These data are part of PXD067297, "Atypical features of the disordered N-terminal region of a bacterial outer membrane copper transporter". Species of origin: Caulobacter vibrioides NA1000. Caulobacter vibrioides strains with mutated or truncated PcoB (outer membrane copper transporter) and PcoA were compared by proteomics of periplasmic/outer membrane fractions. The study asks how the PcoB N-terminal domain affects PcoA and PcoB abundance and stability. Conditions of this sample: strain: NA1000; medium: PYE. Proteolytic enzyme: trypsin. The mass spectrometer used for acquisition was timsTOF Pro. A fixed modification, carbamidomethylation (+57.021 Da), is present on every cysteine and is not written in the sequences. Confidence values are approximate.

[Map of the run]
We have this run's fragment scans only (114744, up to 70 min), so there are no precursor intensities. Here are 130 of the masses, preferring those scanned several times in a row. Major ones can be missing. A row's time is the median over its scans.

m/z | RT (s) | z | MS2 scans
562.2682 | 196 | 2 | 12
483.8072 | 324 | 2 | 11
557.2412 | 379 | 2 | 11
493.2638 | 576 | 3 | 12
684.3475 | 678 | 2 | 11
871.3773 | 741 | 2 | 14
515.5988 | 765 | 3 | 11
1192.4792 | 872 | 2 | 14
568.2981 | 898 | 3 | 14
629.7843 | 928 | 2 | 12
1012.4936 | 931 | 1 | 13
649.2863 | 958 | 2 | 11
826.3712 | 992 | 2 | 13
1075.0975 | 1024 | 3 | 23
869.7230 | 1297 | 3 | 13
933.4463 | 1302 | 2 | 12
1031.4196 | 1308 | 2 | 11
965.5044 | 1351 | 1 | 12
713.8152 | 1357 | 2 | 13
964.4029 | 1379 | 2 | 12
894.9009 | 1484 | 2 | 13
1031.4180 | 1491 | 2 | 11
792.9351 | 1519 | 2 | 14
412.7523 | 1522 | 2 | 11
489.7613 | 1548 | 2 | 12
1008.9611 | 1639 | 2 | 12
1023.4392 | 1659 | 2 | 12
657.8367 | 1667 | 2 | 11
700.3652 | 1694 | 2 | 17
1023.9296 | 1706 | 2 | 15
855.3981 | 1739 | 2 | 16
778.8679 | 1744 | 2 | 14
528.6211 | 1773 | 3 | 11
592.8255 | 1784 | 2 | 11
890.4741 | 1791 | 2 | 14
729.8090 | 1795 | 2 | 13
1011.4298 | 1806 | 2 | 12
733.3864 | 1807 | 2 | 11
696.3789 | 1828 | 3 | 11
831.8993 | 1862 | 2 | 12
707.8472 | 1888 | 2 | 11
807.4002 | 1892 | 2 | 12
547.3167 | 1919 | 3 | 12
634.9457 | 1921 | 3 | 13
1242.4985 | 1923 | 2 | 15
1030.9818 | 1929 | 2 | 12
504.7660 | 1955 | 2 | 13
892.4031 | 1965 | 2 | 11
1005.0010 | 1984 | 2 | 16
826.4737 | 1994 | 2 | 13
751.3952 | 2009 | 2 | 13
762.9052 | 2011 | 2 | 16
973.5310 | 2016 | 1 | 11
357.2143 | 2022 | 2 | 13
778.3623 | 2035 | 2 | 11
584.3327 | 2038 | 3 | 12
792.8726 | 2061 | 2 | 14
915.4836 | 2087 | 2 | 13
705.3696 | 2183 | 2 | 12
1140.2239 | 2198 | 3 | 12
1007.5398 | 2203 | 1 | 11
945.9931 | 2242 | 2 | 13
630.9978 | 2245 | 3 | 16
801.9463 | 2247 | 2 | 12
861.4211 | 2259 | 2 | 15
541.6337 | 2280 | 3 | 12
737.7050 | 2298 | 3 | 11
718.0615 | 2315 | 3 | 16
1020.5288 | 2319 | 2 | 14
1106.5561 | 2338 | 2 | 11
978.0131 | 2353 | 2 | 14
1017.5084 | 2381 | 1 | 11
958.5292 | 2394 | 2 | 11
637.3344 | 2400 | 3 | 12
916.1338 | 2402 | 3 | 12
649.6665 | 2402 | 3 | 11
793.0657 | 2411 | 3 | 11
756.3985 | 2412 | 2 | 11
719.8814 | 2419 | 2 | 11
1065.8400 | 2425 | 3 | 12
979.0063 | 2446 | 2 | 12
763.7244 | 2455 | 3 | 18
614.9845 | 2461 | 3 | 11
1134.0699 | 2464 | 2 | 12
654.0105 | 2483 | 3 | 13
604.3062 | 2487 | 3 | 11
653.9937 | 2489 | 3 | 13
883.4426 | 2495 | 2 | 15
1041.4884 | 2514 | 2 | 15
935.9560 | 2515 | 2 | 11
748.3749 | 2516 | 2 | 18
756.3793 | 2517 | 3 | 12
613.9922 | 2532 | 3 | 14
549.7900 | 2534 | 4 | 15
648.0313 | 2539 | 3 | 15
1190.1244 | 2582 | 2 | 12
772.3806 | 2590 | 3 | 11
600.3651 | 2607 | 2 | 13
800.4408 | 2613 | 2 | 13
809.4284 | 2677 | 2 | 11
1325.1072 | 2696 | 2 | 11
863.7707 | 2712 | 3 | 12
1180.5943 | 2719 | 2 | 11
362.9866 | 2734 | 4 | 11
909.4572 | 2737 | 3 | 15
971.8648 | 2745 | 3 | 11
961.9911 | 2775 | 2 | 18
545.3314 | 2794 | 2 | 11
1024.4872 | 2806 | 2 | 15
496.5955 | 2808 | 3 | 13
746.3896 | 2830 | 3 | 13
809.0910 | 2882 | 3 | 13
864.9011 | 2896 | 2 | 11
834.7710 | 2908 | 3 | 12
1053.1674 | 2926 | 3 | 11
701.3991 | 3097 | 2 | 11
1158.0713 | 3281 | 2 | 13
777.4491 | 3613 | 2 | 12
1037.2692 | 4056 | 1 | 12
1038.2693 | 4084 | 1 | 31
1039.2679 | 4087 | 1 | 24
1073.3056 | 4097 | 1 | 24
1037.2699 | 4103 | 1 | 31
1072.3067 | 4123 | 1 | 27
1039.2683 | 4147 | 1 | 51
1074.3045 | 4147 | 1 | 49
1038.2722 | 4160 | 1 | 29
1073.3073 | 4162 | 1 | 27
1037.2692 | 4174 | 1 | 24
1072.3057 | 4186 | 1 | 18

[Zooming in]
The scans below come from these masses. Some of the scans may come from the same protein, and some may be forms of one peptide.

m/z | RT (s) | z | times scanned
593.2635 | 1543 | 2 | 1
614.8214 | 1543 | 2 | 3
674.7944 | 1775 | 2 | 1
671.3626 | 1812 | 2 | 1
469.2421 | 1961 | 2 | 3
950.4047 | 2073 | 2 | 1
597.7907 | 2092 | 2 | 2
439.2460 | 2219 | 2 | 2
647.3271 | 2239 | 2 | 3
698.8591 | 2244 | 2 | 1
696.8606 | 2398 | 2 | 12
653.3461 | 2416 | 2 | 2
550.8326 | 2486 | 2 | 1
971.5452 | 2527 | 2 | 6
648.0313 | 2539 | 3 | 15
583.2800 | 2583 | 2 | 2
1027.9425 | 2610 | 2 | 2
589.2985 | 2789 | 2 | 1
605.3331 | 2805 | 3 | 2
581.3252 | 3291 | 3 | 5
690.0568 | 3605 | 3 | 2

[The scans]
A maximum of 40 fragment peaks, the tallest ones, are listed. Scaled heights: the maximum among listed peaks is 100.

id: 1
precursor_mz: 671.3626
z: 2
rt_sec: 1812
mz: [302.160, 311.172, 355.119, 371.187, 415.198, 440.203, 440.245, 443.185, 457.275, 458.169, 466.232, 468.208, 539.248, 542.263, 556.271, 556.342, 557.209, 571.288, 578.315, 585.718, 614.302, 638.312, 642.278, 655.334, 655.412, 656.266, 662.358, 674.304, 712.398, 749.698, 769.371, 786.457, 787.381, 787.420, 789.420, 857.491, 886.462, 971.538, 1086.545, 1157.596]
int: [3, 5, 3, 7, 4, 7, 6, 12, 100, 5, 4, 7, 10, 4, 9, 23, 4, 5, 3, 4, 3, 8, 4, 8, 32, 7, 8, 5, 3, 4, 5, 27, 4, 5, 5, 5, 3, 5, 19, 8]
Proposed sequence: LAADNAMVVPVNK, firm, 99%
Protein: Cytochrome c oxidase subunit 2 (coxB, A0A0H3CF54)
Peak identities:
ion	m/z
y4	457.275
y6	655.412
y7	786.457
y5	556.342
y10	1086.545
b6-NH3	539.248
b6	556.271
prec-H2O++	662.358
y11	1157.596
b4	371.187
b5-NH3	468.208
y4-NH3	440.245
int PVN	311.172
y8	857.491
y9	971.538

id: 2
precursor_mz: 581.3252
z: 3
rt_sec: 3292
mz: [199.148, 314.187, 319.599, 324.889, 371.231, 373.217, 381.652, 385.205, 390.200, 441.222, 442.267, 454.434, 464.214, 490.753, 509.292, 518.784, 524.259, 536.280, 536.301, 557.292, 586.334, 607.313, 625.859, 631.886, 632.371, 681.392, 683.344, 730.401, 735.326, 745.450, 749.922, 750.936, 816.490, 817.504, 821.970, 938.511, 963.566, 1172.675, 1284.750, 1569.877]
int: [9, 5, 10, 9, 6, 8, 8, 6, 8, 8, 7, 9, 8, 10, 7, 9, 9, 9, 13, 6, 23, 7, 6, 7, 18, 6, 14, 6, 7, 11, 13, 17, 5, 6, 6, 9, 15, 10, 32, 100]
Proposed sequence: TAADVIHAFALPAFGLK, firm, 99%
Protein: Cytochrome c oxidase subunit 2 (coxB, A0A0H3CF54)
Peak identities:
ion	m/z
y15	1569.877
y12	1284.750
y11++	586.334
y6	632.371
y9	963.566
y14++	749.922
y7	745.450
b8++	390.200
y10-NH3++	509.292
y8	816.490

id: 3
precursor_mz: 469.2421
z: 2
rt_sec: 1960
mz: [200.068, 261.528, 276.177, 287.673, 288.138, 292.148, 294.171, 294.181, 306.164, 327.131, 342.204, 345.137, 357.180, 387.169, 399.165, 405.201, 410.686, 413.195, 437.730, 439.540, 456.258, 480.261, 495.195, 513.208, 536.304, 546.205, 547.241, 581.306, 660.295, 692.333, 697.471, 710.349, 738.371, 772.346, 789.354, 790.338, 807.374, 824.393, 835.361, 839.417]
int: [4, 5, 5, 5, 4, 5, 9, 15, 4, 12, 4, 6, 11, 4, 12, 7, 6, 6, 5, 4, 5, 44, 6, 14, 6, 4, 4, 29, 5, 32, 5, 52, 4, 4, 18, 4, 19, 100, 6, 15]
Proposed sequence: LNETWFK, firm, 99%
Protein: Cytochrome c oxidase subunit 2 (coxB, A0A0H3CF54)
Peak identities:
ion	m/z
y6	824.393
y5	710.349
y3	480.261
y5-H2O	692.333
y4	581.306
y6-NH3	807.374
y2	294.181
b3	357.180

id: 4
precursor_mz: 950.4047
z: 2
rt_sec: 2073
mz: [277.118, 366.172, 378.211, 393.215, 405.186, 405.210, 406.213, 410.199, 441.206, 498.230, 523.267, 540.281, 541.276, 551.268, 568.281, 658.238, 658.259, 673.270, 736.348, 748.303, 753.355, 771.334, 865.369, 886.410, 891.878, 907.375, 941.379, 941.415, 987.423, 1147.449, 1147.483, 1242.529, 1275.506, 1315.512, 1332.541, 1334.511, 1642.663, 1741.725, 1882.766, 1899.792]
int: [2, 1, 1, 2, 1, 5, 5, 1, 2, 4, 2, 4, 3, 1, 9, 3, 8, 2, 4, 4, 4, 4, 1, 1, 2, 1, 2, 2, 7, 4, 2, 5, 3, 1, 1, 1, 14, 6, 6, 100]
Proposed sequence: TGVFYGQCSELCGVDHA, firm, 99%
Protein: Cytochrome c oxidase subunit 2 (coxB, A0A0H3CF54)
Peak identities:
ion	m/z
prec	1899.792
y14	1642.663
b5	568.281
y6	658.259
y9	987.423
y15	1741.725
b4	405.210
b11	1242.529
b7	753.355
y7	771.334
y5	498.230
a5	540.281
y10	1147.449
y13++	748.303
y11	1275.506
y4	441.206
prec-H2O++	941.415
y12-NH3	1315.512
y12	1332.541

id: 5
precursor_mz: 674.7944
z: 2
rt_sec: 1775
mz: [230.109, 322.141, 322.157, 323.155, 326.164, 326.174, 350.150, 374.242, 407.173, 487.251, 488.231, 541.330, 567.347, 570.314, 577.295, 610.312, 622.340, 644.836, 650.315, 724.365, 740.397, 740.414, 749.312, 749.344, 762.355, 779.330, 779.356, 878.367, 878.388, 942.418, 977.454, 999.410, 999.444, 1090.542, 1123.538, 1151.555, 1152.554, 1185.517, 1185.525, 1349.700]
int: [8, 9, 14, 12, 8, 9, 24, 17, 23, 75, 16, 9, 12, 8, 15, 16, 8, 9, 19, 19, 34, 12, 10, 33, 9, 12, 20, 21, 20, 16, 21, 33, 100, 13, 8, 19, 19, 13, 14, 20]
Proposed sequence: YWGYEYPDQK, firm, 99%
Protein: Cytochrome c oxidase subunit 2 (coxB, A0A0H3CF54)
Peak identities:
ion	m/z
y8	999.444
y4	487.251
b2	350.150
b3	407.173
y6	779.356
y5	650.315
y7	942.418
a2	322.157
y9	1185.525

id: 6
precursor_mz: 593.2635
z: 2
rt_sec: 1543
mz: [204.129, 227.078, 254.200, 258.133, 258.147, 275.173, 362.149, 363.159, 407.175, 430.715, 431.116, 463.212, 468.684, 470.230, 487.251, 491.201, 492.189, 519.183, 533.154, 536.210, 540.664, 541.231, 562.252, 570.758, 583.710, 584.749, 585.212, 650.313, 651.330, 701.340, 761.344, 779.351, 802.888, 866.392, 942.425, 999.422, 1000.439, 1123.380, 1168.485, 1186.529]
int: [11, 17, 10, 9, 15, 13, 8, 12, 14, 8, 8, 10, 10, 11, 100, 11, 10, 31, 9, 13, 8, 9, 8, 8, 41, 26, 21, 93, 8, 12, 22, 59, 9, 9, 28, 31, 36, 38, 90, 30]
Against scan 5, this peptide measures about 163.06 Da lighter. The peaks in common include scan 5's y4, y5, y6 and y7.
Proposed sequence: WGYEYPDQK, firm, 99%
Protein: Cytochrome c oxidase subunit 2 (coxB, A0A0H3CF54)
Peak identities:
ion	m/z
y4	487.251
y5	650.313
y6	779.351
y7	942.425
prec-NH3++	584.749
y6-H2O	761.344
y2-NH3	258.147
b3	407.175
b4	536.210
y2	275.173
y4-NH3	470.230

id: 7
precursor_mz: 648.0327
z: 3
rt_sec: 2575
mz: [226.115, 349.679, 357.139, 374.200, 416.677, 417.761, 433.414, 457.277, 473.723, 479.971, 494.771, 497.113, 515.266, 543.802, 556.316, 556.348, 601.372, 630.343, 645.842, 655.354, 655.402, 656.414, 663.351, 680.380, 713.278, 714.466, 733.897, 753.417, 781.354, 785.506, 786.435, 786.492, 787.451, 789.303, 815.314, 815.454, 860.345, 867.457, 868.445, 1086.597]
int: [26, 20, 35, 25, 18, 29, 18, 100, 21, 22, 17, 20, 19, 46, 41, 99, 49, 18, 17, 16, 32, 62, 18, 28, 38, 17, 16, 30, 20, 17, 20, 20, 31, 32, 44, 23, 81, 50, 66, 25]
Relative to scan 1, this peptide measures about 600.37 Da heavier. Shared peaks include that scan's y4, y5 and y6.
Proposed sequence: KVPYLLAADNAMVVPVNK, good, 90%
Protein: Cytochrome c oxidase subunit 2 (coxB, A0A0H3CF54)
Peak identities:
ion	m/z
y4	457.277
y5	556.348
b5	601.372
y6	655.402
b6	714.466
b7	785.506

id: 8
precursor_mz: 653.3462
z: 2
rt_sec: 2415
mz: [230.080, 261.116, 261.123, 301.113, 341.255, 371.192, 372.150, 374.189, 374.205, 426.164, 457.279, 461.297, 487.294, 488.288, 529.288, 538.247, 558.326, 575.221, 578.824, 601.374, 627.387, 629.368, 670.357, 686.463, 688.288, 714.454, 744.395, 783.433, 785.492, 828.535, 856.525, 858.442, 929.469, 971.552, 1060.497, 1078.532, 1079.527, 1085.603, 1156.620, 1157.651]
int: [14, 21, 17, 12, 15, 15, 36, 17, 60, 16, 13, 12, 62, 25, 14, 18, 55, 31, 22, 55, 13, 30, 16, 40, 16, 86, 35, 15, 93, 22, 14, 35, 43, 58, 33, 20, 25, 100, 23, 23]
Against scan 7, the neutral mass is about 636.40 Da lighter. Recurring here: that scan's b5, b6 and b7.
Proposed sequence: KVPYLLAADNAM, firm, 99%
Protein: Cytochrome c oxidase subunit 2 (coxB, A0A0H3CF54)
Peak identities:
ion	m/z
b10	1085.603
b7	785.492
b6	714.454
int PYLL	487.294
int PYL	374.205
b9	971.552
b5	601.374
int PYLLA	558.326
a6	686.463
int AADN	372.150
y10-H2O	1060.497
y6-NH3	575.221
int PYLLAA	629.368
y10 isotope	1079.527
b4	488.288
b11	1156.620
b11++	578.824
a8	828.535
y10	1078.532
int PY	261.123
y7-NH3	688.288
int LAAD	371.192
b8	856.525
int ADN	301.113

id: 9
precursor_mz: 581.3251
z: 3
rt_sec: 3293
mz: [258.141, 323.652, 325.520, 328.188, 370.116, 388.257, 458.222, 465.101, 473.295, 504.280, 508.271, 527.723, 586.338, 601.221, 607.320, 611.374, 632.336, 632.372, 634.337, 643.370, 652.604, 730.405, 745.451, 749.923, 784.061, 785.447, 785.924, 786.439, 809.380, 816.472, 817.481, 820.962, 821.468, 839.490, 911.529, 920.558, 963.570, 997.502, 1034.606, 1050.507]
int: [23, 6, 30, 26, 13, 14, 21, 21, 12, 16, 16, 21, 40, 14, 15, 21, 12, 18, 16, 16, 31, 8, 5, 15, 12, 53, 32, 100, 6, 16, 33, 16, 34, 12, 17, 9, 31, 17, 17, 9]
The same precursor as scan 2 and at about the same time. Shared peaks include scan 2's y6, y7, y9, y11++ and y14++.
Proposed sequence: TAADVIHAFALPAFGLK, firm, 99%
Protein: Cytochrome c oxidase subunit 2 (coxB, A0A0H3CF54)
Peak identities:
ion	m/z
y15++	785.447
y11++	586.338
y9	963.570
int DVI	328.188
b5	458.222
y6	632.372
b10	997.502
y10	1034.606
y16++	820.962
y14++	749.923
y7	745.451

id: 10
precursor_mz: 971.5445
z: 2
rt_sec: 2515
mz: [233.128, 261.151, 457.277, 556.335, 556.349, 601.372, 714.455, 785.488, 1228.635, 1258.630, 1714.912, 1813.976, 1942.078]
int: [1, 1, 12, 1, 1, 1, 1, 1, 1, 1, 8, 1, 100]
Same neutral mass as scan 7, at another charge. The peaks in common include scan 7's b5, b6, b7, y4 and y5.
Proposed sequence: KVPYLLAADNAMVVPVNK, good, 90%
Protein: Cytochrome c oxidase subunit 2 (coxB, A0A0H3CF54)
Peak identities:
ion	m/z
prec	1942.078
y4	457.277
y16	1714.912
y17	1813.976
b6	714.455
b5	601.372
y12	1228.635
y2	261.151
y5	556.349
b7	785.488

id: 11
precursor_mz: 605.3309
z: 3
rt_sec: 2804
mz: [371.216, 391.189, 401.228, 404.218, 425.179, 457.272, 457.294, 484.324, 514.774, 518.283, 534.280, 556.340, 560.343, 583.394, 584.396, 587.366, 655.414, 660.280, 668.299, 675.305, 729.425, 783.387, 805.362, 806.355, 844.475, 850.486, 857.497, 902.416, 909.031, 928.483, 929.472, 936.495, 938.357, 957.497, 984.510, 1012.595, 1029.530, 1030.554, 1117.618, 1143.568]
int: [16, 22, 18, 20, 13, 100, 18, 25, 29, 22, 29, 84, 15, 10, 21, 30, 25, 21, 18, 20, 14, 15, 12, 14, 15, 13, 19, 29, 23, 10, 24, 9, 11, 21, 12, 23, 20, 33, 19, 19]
Relative to scan 7, the neutral mass is about 128.11 Da lighter. Recurring here: scan 7's y4, y5 and y6.
Proposed sequence: VPYLLAADNAMVVPVNK, good, 90%
Protein: Cytochrome c oxidase subunit 2 (coxB, A0A0H3CF54)
Peak identities:
ion	m/z
y4	457.272
y5	556.340
y6	655.414
b9	957.497
y8	857.497

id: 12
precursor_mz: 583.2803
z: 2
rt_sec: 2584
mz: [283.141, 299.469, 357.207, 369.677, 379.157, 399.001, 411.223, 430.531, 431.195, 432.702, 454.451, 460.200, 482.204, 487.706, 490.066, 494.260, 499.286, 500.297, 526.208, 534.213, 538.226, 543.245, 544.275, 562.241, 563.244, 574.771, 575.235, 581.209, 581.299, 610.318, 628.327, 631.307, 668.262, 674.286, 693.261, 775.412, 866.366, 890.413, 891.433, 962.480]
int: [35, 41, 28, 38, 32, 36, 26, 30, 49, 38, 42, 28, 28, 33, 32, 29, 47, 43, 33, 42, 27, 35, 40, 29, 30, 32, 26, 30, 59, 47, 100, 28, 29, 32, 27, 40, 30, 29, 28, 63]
Proposed sequence: VVTQAEFDAW, firm, 99%
Protein: Cytochrome c oxidase subunit 2 (coxB, A0A0H3CF54)
Peak identities:
ion	m/z
b6	628.327
b5	499.286
b6-H2O	610.318
prec-NH3++	574.771
y7	866.366
b8	890.413
y4	538.226
b4-NH3	411.223

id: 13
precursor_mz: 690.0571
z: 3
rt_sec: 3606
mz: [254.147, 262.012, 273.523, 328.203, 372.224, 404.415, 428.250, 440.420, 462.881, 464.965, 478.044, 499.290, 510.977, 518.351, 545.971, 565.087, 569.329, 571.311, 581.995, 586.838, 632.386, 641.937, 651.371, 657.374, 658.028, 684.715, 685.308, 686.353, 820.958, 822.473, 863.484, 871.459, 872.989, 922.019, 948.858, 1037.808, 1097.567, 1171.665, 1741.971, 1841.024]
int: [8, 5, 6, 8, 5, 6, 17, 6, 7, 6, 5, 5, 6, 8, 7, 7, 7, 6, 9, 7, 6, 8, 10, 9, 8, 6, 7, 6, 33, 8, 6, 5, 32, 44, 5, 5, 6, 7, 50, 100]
Proposed sequence: VQVTAADVIHAFALPAFGLK, good, 90%
Protein: Cytochrome c oxidase subunit 2 (coxB, A0A0H3CF54)
Peak identities:
ion	m/z
y18	1841.024
y17	1741.971
y16++	820.958
b4	428.250
y11	1171.665
y6	632.386
b5	499.290

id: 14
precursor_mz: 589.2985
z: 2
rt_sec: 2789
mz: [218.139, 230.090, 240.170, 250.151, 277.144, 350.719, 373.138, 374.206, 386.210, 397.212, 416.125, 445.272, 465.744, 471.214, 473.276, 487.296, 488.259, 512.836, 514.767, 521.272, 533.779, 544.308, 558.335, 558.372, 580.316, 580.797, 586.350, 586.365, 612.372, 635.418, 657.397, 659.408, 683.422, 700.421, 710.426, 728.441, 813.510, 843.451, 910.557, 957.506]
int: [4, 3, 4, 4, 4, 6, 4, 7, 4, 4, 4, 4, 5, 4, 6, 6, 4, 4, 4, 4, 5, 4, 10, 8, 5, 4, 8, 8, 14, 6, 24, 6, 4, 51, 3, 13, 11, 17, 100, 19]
Relative to scan 8, the neutral mass is about 128.10 Da lighter. Moved by the same mass: scan 8's b5 to 473.276 (b4 here), b6 to 586.365 (b5 here), b7 to 657.397 (b6 here), b8 to 728.441 (b7 here), b9 to 843.451 (b8 here).
Proposed sequence: VPYLLAADNAM, firm, 98%
Protein: Cytochrome c oxidase subunit 2 (coxB, A0A0H3CF54)
Peak identities:
ion	m/z
b6	657.397
b9	957.506
b8	843.451
b7	728.441
b5	586.365
int PYL	374.206
int PYLL	487.296
b4	473.276
prec-NH3++	580.797
b7-H2O	710.426

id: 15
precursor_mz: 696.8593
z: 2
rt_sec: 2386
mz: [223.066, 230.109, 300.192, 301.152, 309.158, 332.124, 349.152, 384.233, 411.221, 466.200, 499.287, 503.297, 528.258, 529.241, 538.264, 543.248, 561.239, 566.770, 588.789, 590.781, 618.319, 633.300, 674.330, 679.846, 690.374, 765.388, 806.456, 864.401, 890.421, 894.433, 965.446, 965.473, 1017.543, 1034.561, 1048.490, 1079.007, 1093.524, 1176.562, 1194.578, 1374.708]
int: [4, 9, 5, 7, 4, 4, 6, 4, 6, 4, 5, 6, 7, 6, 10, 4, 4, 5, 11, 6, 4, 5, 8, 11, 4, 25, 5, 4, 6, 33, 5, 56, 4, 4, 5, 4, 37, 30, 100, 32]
Against scan 12, this peptide measures about 227.16 Da heavier. Shared peaks include that scan's b5 and b8. Moved by the same mass: that scan's y4 to 765.388 (y6 here), y7 to 1093.524 (y9 here).
Proposed sequence: VVTQAEFDAWVK, firm, 99%
Protein: Cytochrome c oxidase subunit 2 (coxB, A0A0H3CF54)
Peak identities:
ion	m/z
y10	1194.578
y8	965.473
y9	1093.524
y7	894.433
y10-H2O	1176.562
y6	765.388
y10-H2O++	588.789
y9-H2O++	538.264
int TQA	301.152
y4	503.297
b8	890.421
b4-NH3	411.221
b3	300.192
b5	499.287
y5	618.319

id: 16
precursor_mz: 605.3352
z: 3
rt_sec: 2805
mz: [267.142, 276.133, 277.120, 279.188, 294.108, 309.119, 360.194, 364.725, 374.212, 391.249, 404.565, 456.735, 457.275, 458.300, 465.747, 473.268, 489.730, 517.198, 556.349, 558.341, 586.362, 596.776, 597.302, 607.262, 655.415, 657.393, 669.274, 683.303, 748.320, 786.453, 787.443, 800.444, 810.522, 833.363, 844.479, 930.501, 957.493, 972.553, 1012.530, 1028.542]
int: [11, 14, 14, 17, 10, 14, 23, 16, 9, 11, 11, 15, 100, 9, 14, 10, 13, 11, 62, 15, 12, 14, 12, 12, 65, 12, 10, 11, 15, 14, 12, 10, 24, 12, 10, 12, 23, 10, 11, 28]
The same precursor as scan 11 and at about the same time. Shared peaks include that scan's b9, y4, y5 and y6.
Proposed sequence: VPYLLAADNAMVVPVNK, firm, 99%
Protein: Cytochrome c oxidase subunit 2 (coxB, A0A0H3CF54)
Peak identities:
ion	m/z
y4	457.275
y6	655.415
y5	556.349
b10	1028.542
b9	957.493
b3	360.194
y7	786.453
b6	657.393
b5	586.362
b4	473.268
y15-H2O++	800.444

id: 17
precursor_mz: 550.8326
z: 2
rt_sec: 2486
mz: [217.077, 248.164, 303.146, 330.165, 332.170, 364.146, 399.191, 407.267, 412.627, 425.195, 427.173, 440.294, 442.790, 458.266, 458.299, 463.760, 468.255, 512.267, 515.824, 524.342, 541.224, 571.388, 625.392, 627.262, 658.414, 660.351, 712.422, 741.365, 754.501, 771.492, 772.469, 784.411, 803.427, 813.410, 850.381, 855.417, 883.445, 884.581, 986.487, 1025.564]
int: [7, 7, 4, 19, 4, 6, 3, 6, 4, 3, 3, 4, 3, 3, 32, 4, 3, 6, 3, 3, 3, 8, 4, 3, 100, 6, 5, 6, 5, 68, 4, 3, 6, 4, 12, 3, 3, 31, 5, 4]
Proposed sequence: SEIISLPLTK, firm, 99%
Protein: Cytochrome c oxidase subunit 2 (coxB, A0A0H3CF54)
Peak identities:
ion	m/z
y6	658.414
y7	771.492
y4	458.299
y8	884.581
b3	330.165
y5	571.388
y2	248.164
b5-H2O	512.267
y4-H2O	440.294
y8++	442.790

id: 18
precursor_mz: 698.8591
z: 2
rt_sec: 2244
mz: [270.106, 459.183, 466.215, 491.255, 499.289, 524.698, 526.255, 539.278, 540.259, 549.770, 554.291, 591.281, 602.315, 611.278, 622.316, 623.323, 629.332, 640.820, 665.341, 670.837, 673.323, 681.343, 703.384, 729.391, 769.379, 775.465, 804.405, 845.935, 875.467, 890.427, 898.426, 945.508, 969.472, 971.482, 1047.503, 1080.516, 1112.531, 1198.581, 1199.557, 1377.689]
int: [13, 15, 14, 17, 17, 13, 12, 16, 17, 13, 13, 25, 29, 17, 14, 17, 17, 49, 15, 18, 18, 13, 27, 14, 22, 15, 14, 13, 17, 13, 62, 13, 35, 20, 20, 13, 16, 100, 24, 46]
Relative to scan 15, the neutral mass is about 4.00 Da heavier. Shared peaks include scan 15's b5 and b8. Moved by the same mass: scan 15's y5 to 622.316, y6 to 769.379, y7 to 898.426, y8 to 969.472, y10 to 1198.581.
Proposed sequence: VVTQAEFDAW[Trp->Kynurenin]VK, good, 85%; alternatively another sequence or form, speculative, 15%
Protein: Cytochrome c oxidase subunit 2 (coxB, A0A0H3CF54)
Peak identities:
ion	m/z
y10	1198.581
y7	898.426
y11-NH3++	640.820
y8	969.472
y10-NH3++	591.281
y6	769.379
y9-H2O++	540.259
b5	499.289
y5	622.316
b8	890.427
y9-NH3	1080.516

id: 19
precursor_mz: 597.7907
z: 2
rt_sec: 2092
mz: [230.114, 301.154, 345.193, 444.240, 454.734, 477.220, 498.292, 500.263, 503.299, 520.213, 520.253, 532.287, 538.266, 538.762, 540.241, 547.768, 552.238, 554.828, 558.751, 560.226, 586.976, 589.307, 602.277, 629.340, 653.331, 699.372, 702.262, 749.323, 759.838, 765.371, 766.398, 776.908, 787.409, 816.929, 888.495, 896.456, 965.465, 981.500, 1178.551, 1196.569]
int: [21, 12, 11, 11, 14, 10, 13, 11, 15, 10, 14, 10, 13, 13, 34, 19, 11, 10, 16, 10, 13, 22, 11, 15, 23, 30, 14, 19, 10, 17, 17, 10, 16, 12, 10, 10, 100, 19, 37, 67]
Proposed sequence: TQAEFDAWVK, speculative, 35%; alternatively another sequence or form, fair, 65%
Protein: Cytochrome c oxidase subunit 2 (coxB, A0A0H3CF54), if the peptide is right
Peak identities:
ion	m/z
y8	965.465
b2	230.114
y4	503.299
y9-NH3++	538.762
y9-H2O++	538.266
b3	301.154
b5-NH3	560.226

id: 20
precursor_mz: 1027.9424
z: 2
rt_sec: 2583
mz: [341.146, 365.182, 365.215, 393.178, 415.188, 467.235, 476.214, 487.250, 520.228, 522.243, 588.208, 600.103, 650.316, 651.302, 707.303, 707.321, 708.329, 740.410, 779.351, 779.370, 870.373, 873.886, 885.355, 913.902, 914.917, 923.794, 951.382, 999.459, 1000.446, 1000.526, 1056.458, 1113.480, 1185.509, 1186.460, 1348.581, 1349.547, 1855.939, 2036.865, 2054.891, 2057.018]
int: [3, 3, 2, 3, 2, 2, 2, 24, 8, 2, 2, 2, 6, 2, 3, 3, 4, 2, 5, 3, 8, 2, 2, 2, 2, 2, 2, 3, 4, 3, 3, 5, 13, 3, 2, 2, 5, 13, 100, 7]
Against scan 5, the neutral mass is about 706.30 Da heavier. Shared peaks include scan 5's y4, y5, y6, y8 and y9. Moved by the same mass: that scan's b2 to 1056.458 (b8 here), b3 to 1113.480 (b9 here).
Proposed sequence: ATGYQWYWGYEYPDQK, firm, 99%
Protein: Cytochrome c oxidase subunit 2 (coxB, A0A0H3CF54)
Peak identities:
ion	m/z
prec	2054.891
y4	487.250
y9	1185.509
b7	870.373
y5	650.316
y6	779.351
b9	1113.480
b4	393.178
a4	365.182
y8	999.459
b6	707.321
int PDQ	341.146
b8	1056.458
y10	1348.581

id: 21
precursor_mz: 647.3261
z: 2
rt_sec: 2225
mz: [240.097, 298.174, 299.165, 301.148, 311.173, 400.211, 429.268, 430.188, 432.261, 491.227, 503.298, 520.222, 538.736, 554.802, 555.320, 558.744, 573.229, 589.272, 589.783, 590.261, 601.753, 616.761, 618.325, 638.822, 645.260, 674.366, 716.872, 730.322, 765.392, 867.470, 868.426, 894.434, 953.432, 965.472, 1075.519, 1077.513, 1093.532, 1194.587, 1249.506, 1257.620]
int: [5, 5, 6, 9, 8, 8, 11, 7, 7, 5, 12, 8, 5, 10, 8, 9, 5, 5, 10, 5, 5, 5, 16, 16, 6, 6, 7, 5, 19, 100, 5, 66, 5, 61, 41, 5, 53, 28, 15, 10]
Compared with scan 15, the neutral mass is about 99.07 Da lighter. The peaks in common include that scan's y4, y5, y6, y7, y8, y9 and y10.
Proposed sequence: VTQAEFDAWVK, firm, 99%
Protein: Cytochrome c oxidase subunit 2 (coxB, A0A0H3CF54)
Peak identities:
ion	m/z
y7	894.434
y8	965.472
y9	1093.532
y9-H2O	1075.519
y10	1194.587
y6	765.392
y5	618.325
y4	503.298
int TQA	301.148
int FDAW	520.222
b3-H2O	311.173
y3	432.261

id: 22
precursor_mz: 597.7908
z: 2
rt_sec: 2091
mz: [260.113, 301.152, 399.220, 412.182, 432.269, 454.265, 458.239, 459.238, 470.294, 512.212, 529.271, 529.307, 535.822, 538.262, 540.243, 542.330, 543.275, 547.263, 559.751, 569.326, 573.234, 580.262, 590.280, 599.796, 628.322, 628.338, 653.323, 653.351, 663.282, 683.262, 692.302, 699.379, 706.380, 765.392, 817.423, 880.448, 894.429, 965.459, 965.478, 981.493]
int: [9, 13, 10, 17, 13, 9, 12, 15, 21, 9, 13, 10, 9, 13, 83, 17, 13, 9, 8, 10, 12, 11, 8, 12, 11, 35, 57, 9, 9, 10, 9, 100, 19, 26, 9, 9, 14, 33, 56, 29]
Against scan 21, the neutral mass is about 99.07 Da lighter. Shared peaks include that scan's y3, y6, y7 and y8.
Proposed sequence: TQAEFDAWVK, firm, 99%
Protein: Cytochrome c oxidase subunit 2 (coxB, A0A0H3CF54)
Peak identities:
ion	m/z
y8	965.478
y6	765.392
b4-H2O	412.182
y7	894.429
b3	301.152
y3	432.269
y9-H2O++	538.262
y9++	547.263
b6	692.302

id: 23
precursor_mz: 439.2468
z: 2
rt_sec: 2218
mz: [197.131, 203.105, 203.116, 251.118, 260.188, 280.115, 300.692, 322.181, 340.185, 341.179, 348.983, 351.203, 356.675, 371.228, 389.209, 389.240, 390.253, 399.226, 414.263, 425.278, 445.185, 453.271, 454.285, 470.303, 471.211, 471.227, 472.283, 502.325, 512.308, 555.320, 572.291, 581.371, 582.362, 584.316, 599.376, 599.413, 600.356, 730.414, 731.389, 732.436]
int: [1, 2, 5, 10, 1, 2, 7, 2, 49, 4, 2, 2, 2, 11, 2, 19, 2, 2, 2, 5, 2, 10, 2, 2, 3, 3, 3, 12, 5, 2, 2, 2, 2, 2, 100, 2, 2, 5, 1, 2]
Proposed sequence: FMPIEIK, firm, 99%
Protein: Cytochrome c oxidase subunit 2 (coxB, A0A0H3CF54)
Peak identities:
ion	m/z
y5	599.376
int PIE	340.185
y3	389.240
y4	502.325
y3-H2O	371.228
int PIEI	453.271
a2	251.118
y6	730.414
int MPIE	471.227
y5-H2O	581.371
b6	731.389

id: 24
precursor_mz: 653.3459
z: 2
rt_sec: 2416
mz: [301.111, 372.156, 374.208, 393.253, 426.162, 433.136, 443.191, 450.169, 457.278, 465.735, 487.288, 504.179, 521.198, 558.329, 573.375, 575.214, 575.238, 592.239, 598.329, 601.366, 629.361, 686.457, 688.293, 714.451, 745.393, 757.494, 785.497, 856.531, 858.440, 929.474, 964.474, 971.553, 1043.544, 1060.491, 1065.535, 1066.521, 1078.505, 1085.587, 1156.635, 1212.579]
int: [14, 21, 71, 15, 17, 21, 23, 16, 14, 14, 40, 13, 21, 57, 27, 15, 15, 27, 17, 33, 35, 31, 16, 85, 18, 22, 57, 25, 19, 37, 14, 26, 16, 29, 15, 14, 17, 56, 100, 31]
The same precursor as scan 8 and at about the same time. Recurring here: that scan's b5, b6, b7, b8, b9, b10 and b11.
Proposed sequence: KVPYLLAADNAM, firm, 99%
Protein: Cytochrome c oxidase subunit 2 (coxB, A0A0H3CF54)
Peak identities:
ion	m/z
b11	1156.635
b6	714.451
int PYL	374.208
int PYLLA	558.329
b7	785.497
b10	1085.587
int PYLL	487.288
int PYLLAA	629.361
b5	601.366
a6	686.457
a5	573.375
y6	592.239
b9	971.553
b8	856.531
a7	757.494
y4-NH3	433.136
y5	521.198
y10	1078.505
y7-NH3	688.293
y4	450.169
b7++	393.253
y6-NH3	575.214
int ADN	301.111
y5-NH3	504.179

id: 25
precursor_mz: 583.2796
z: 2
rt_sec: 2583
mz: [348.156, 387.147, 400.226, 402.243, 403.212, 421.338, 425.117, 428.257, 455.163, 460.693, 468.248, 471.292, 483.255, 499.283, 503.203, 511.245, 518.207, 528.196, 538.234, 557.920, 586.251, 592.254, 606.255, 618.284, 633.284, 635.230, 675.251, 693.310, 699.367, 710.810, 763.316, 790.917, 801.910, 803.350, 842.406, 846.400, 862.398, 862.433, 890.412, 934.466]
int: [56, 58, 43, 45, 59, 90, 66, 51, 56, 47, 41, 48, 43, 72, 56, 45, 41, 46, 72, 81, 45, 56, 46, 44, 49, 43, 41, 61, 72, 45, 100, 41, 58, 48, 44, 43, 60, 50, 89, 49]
Same precursor as scan 12 and at about the same time. Recurring here: that scan's b5, b8 and y4.
Proposed sequence: VVTQAEFDAW, tentative, 60%; alternatively another sequence or form, tentative, 40%
Protein: Cytochrome c oxidase subunit 2 (coxB, A0A0H3CF54), if the peptide is right
Peak identities:
ion	m/z
b8	890.412
b5	499.283
y4	538.234
b4	428.257
a8	862.433
a5	471.292

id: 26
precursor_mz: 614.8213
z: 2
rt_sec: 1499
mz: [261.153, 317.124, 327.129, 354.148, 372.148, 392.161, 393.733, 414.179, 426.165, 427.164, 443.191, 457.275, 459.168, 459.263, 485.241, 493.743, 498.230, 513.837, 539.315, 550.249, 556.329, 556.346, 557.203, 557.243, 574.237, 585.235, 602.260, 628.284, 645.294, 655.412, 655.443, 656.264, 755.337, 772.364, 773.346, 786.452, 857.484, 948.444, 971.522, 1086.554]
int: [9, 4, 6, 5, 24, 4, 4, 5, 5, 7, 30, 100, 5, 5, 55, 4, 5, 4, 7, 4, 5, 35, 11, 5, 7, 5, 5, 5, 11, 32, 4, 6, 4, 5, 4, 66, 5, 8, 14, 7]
Relative to scan 1, this peptide measures about 113.08 Da lighter. Recurring here: scan 1's y4, y5, y6, y7, y8, y9 and y10. Moved by the same mass: scan 1's b6 to 443.191 (b5 here).
Proposed sequence: AADNAMVVPVNK, firm, 99%
Protein: Cytochrome c oxidase subunit 2 (coxB, A0A0H3CF54)
Peak identities:
ion	m/z
y4	457.275
y7	786.452
y5	556.346
y6	655.412
b5	443.191
b4	372.148
y9	971.522
b6-NH3	557.203
y2	261.153
b6	574.237
y10	1086.554
y5-NH3	539.315
b7-NH3	656.264
b4-H2O	354.148
y8	857.484
b8	772.364
b5-NH3	426.165
b8-NH3	755.337
int NAM	317.124
y7++	393.733

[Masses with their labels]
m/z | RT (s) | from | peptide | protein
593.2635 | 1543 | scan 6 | WGYEYPDQK | coxB
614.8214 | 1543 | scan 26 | AADNAMVVPVNK | coxB
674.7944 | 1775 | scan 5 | YWGYEYPDQK | coxB
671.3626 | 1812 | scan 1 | LAADNAMVVPVNK | coxB
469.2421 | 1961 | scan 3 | LNETWFK | coxB
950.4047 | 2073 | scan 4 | TGVFYGQCSELCGVDHA | coxB
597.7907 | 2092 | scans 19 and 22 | TQAEFDAWVK | coxB
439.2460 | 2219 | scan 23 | FMPIEIK | coxB
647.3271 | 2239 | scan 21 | VTQAEFDAWVK | coxB
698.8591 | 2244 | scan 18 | VVTQAEFDAW[Trp->Kynurenin]VK | coxB
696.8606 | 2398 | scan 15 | VVTQAEFDAWVK | coxB
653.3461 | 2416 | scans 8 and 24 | KVPYLLAADNAM | coxB
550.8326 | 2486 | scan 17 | SEIISLPLTK | coxB
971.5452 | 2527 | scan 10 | KVPYLLAADNAMVVPVNK | coxB
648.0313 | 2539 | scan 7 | KVPYLLAADNAMVVPVNK | coxB
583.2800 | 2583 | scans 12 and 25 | VVTQAEFDAW | coxB
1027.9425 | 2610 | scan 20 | ATGYQWYWGYEYPDQK | coxB
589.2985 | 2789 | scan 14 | VPYLLAADNAM | coxB
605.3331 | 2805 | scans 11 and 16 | VPYLLAADNAMVVPVNK | coxB
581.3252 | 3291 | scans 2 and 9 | TAADVIHAFALPAFGLK | coxB
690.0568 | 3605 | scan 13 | VQVTAADVIHAFALPAFGLK | coxB

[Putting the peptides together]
- Scans 1, 2, 3, 4, 5, 6, 7, 8, 9, 10, 11, 12, 13, 14, 15, 16, 17, 18, 20, 21, 22, 23, 24 and 26: 19 peptides of Cytochrome c oxidase subunit 2 (coxB, A0A0H3CF54). These scans cover residues 140-155, 157-166, 173-190, 194-213, 221-227 and 231-266 of its 309 residues. Scans 19 and 25 may belong here too.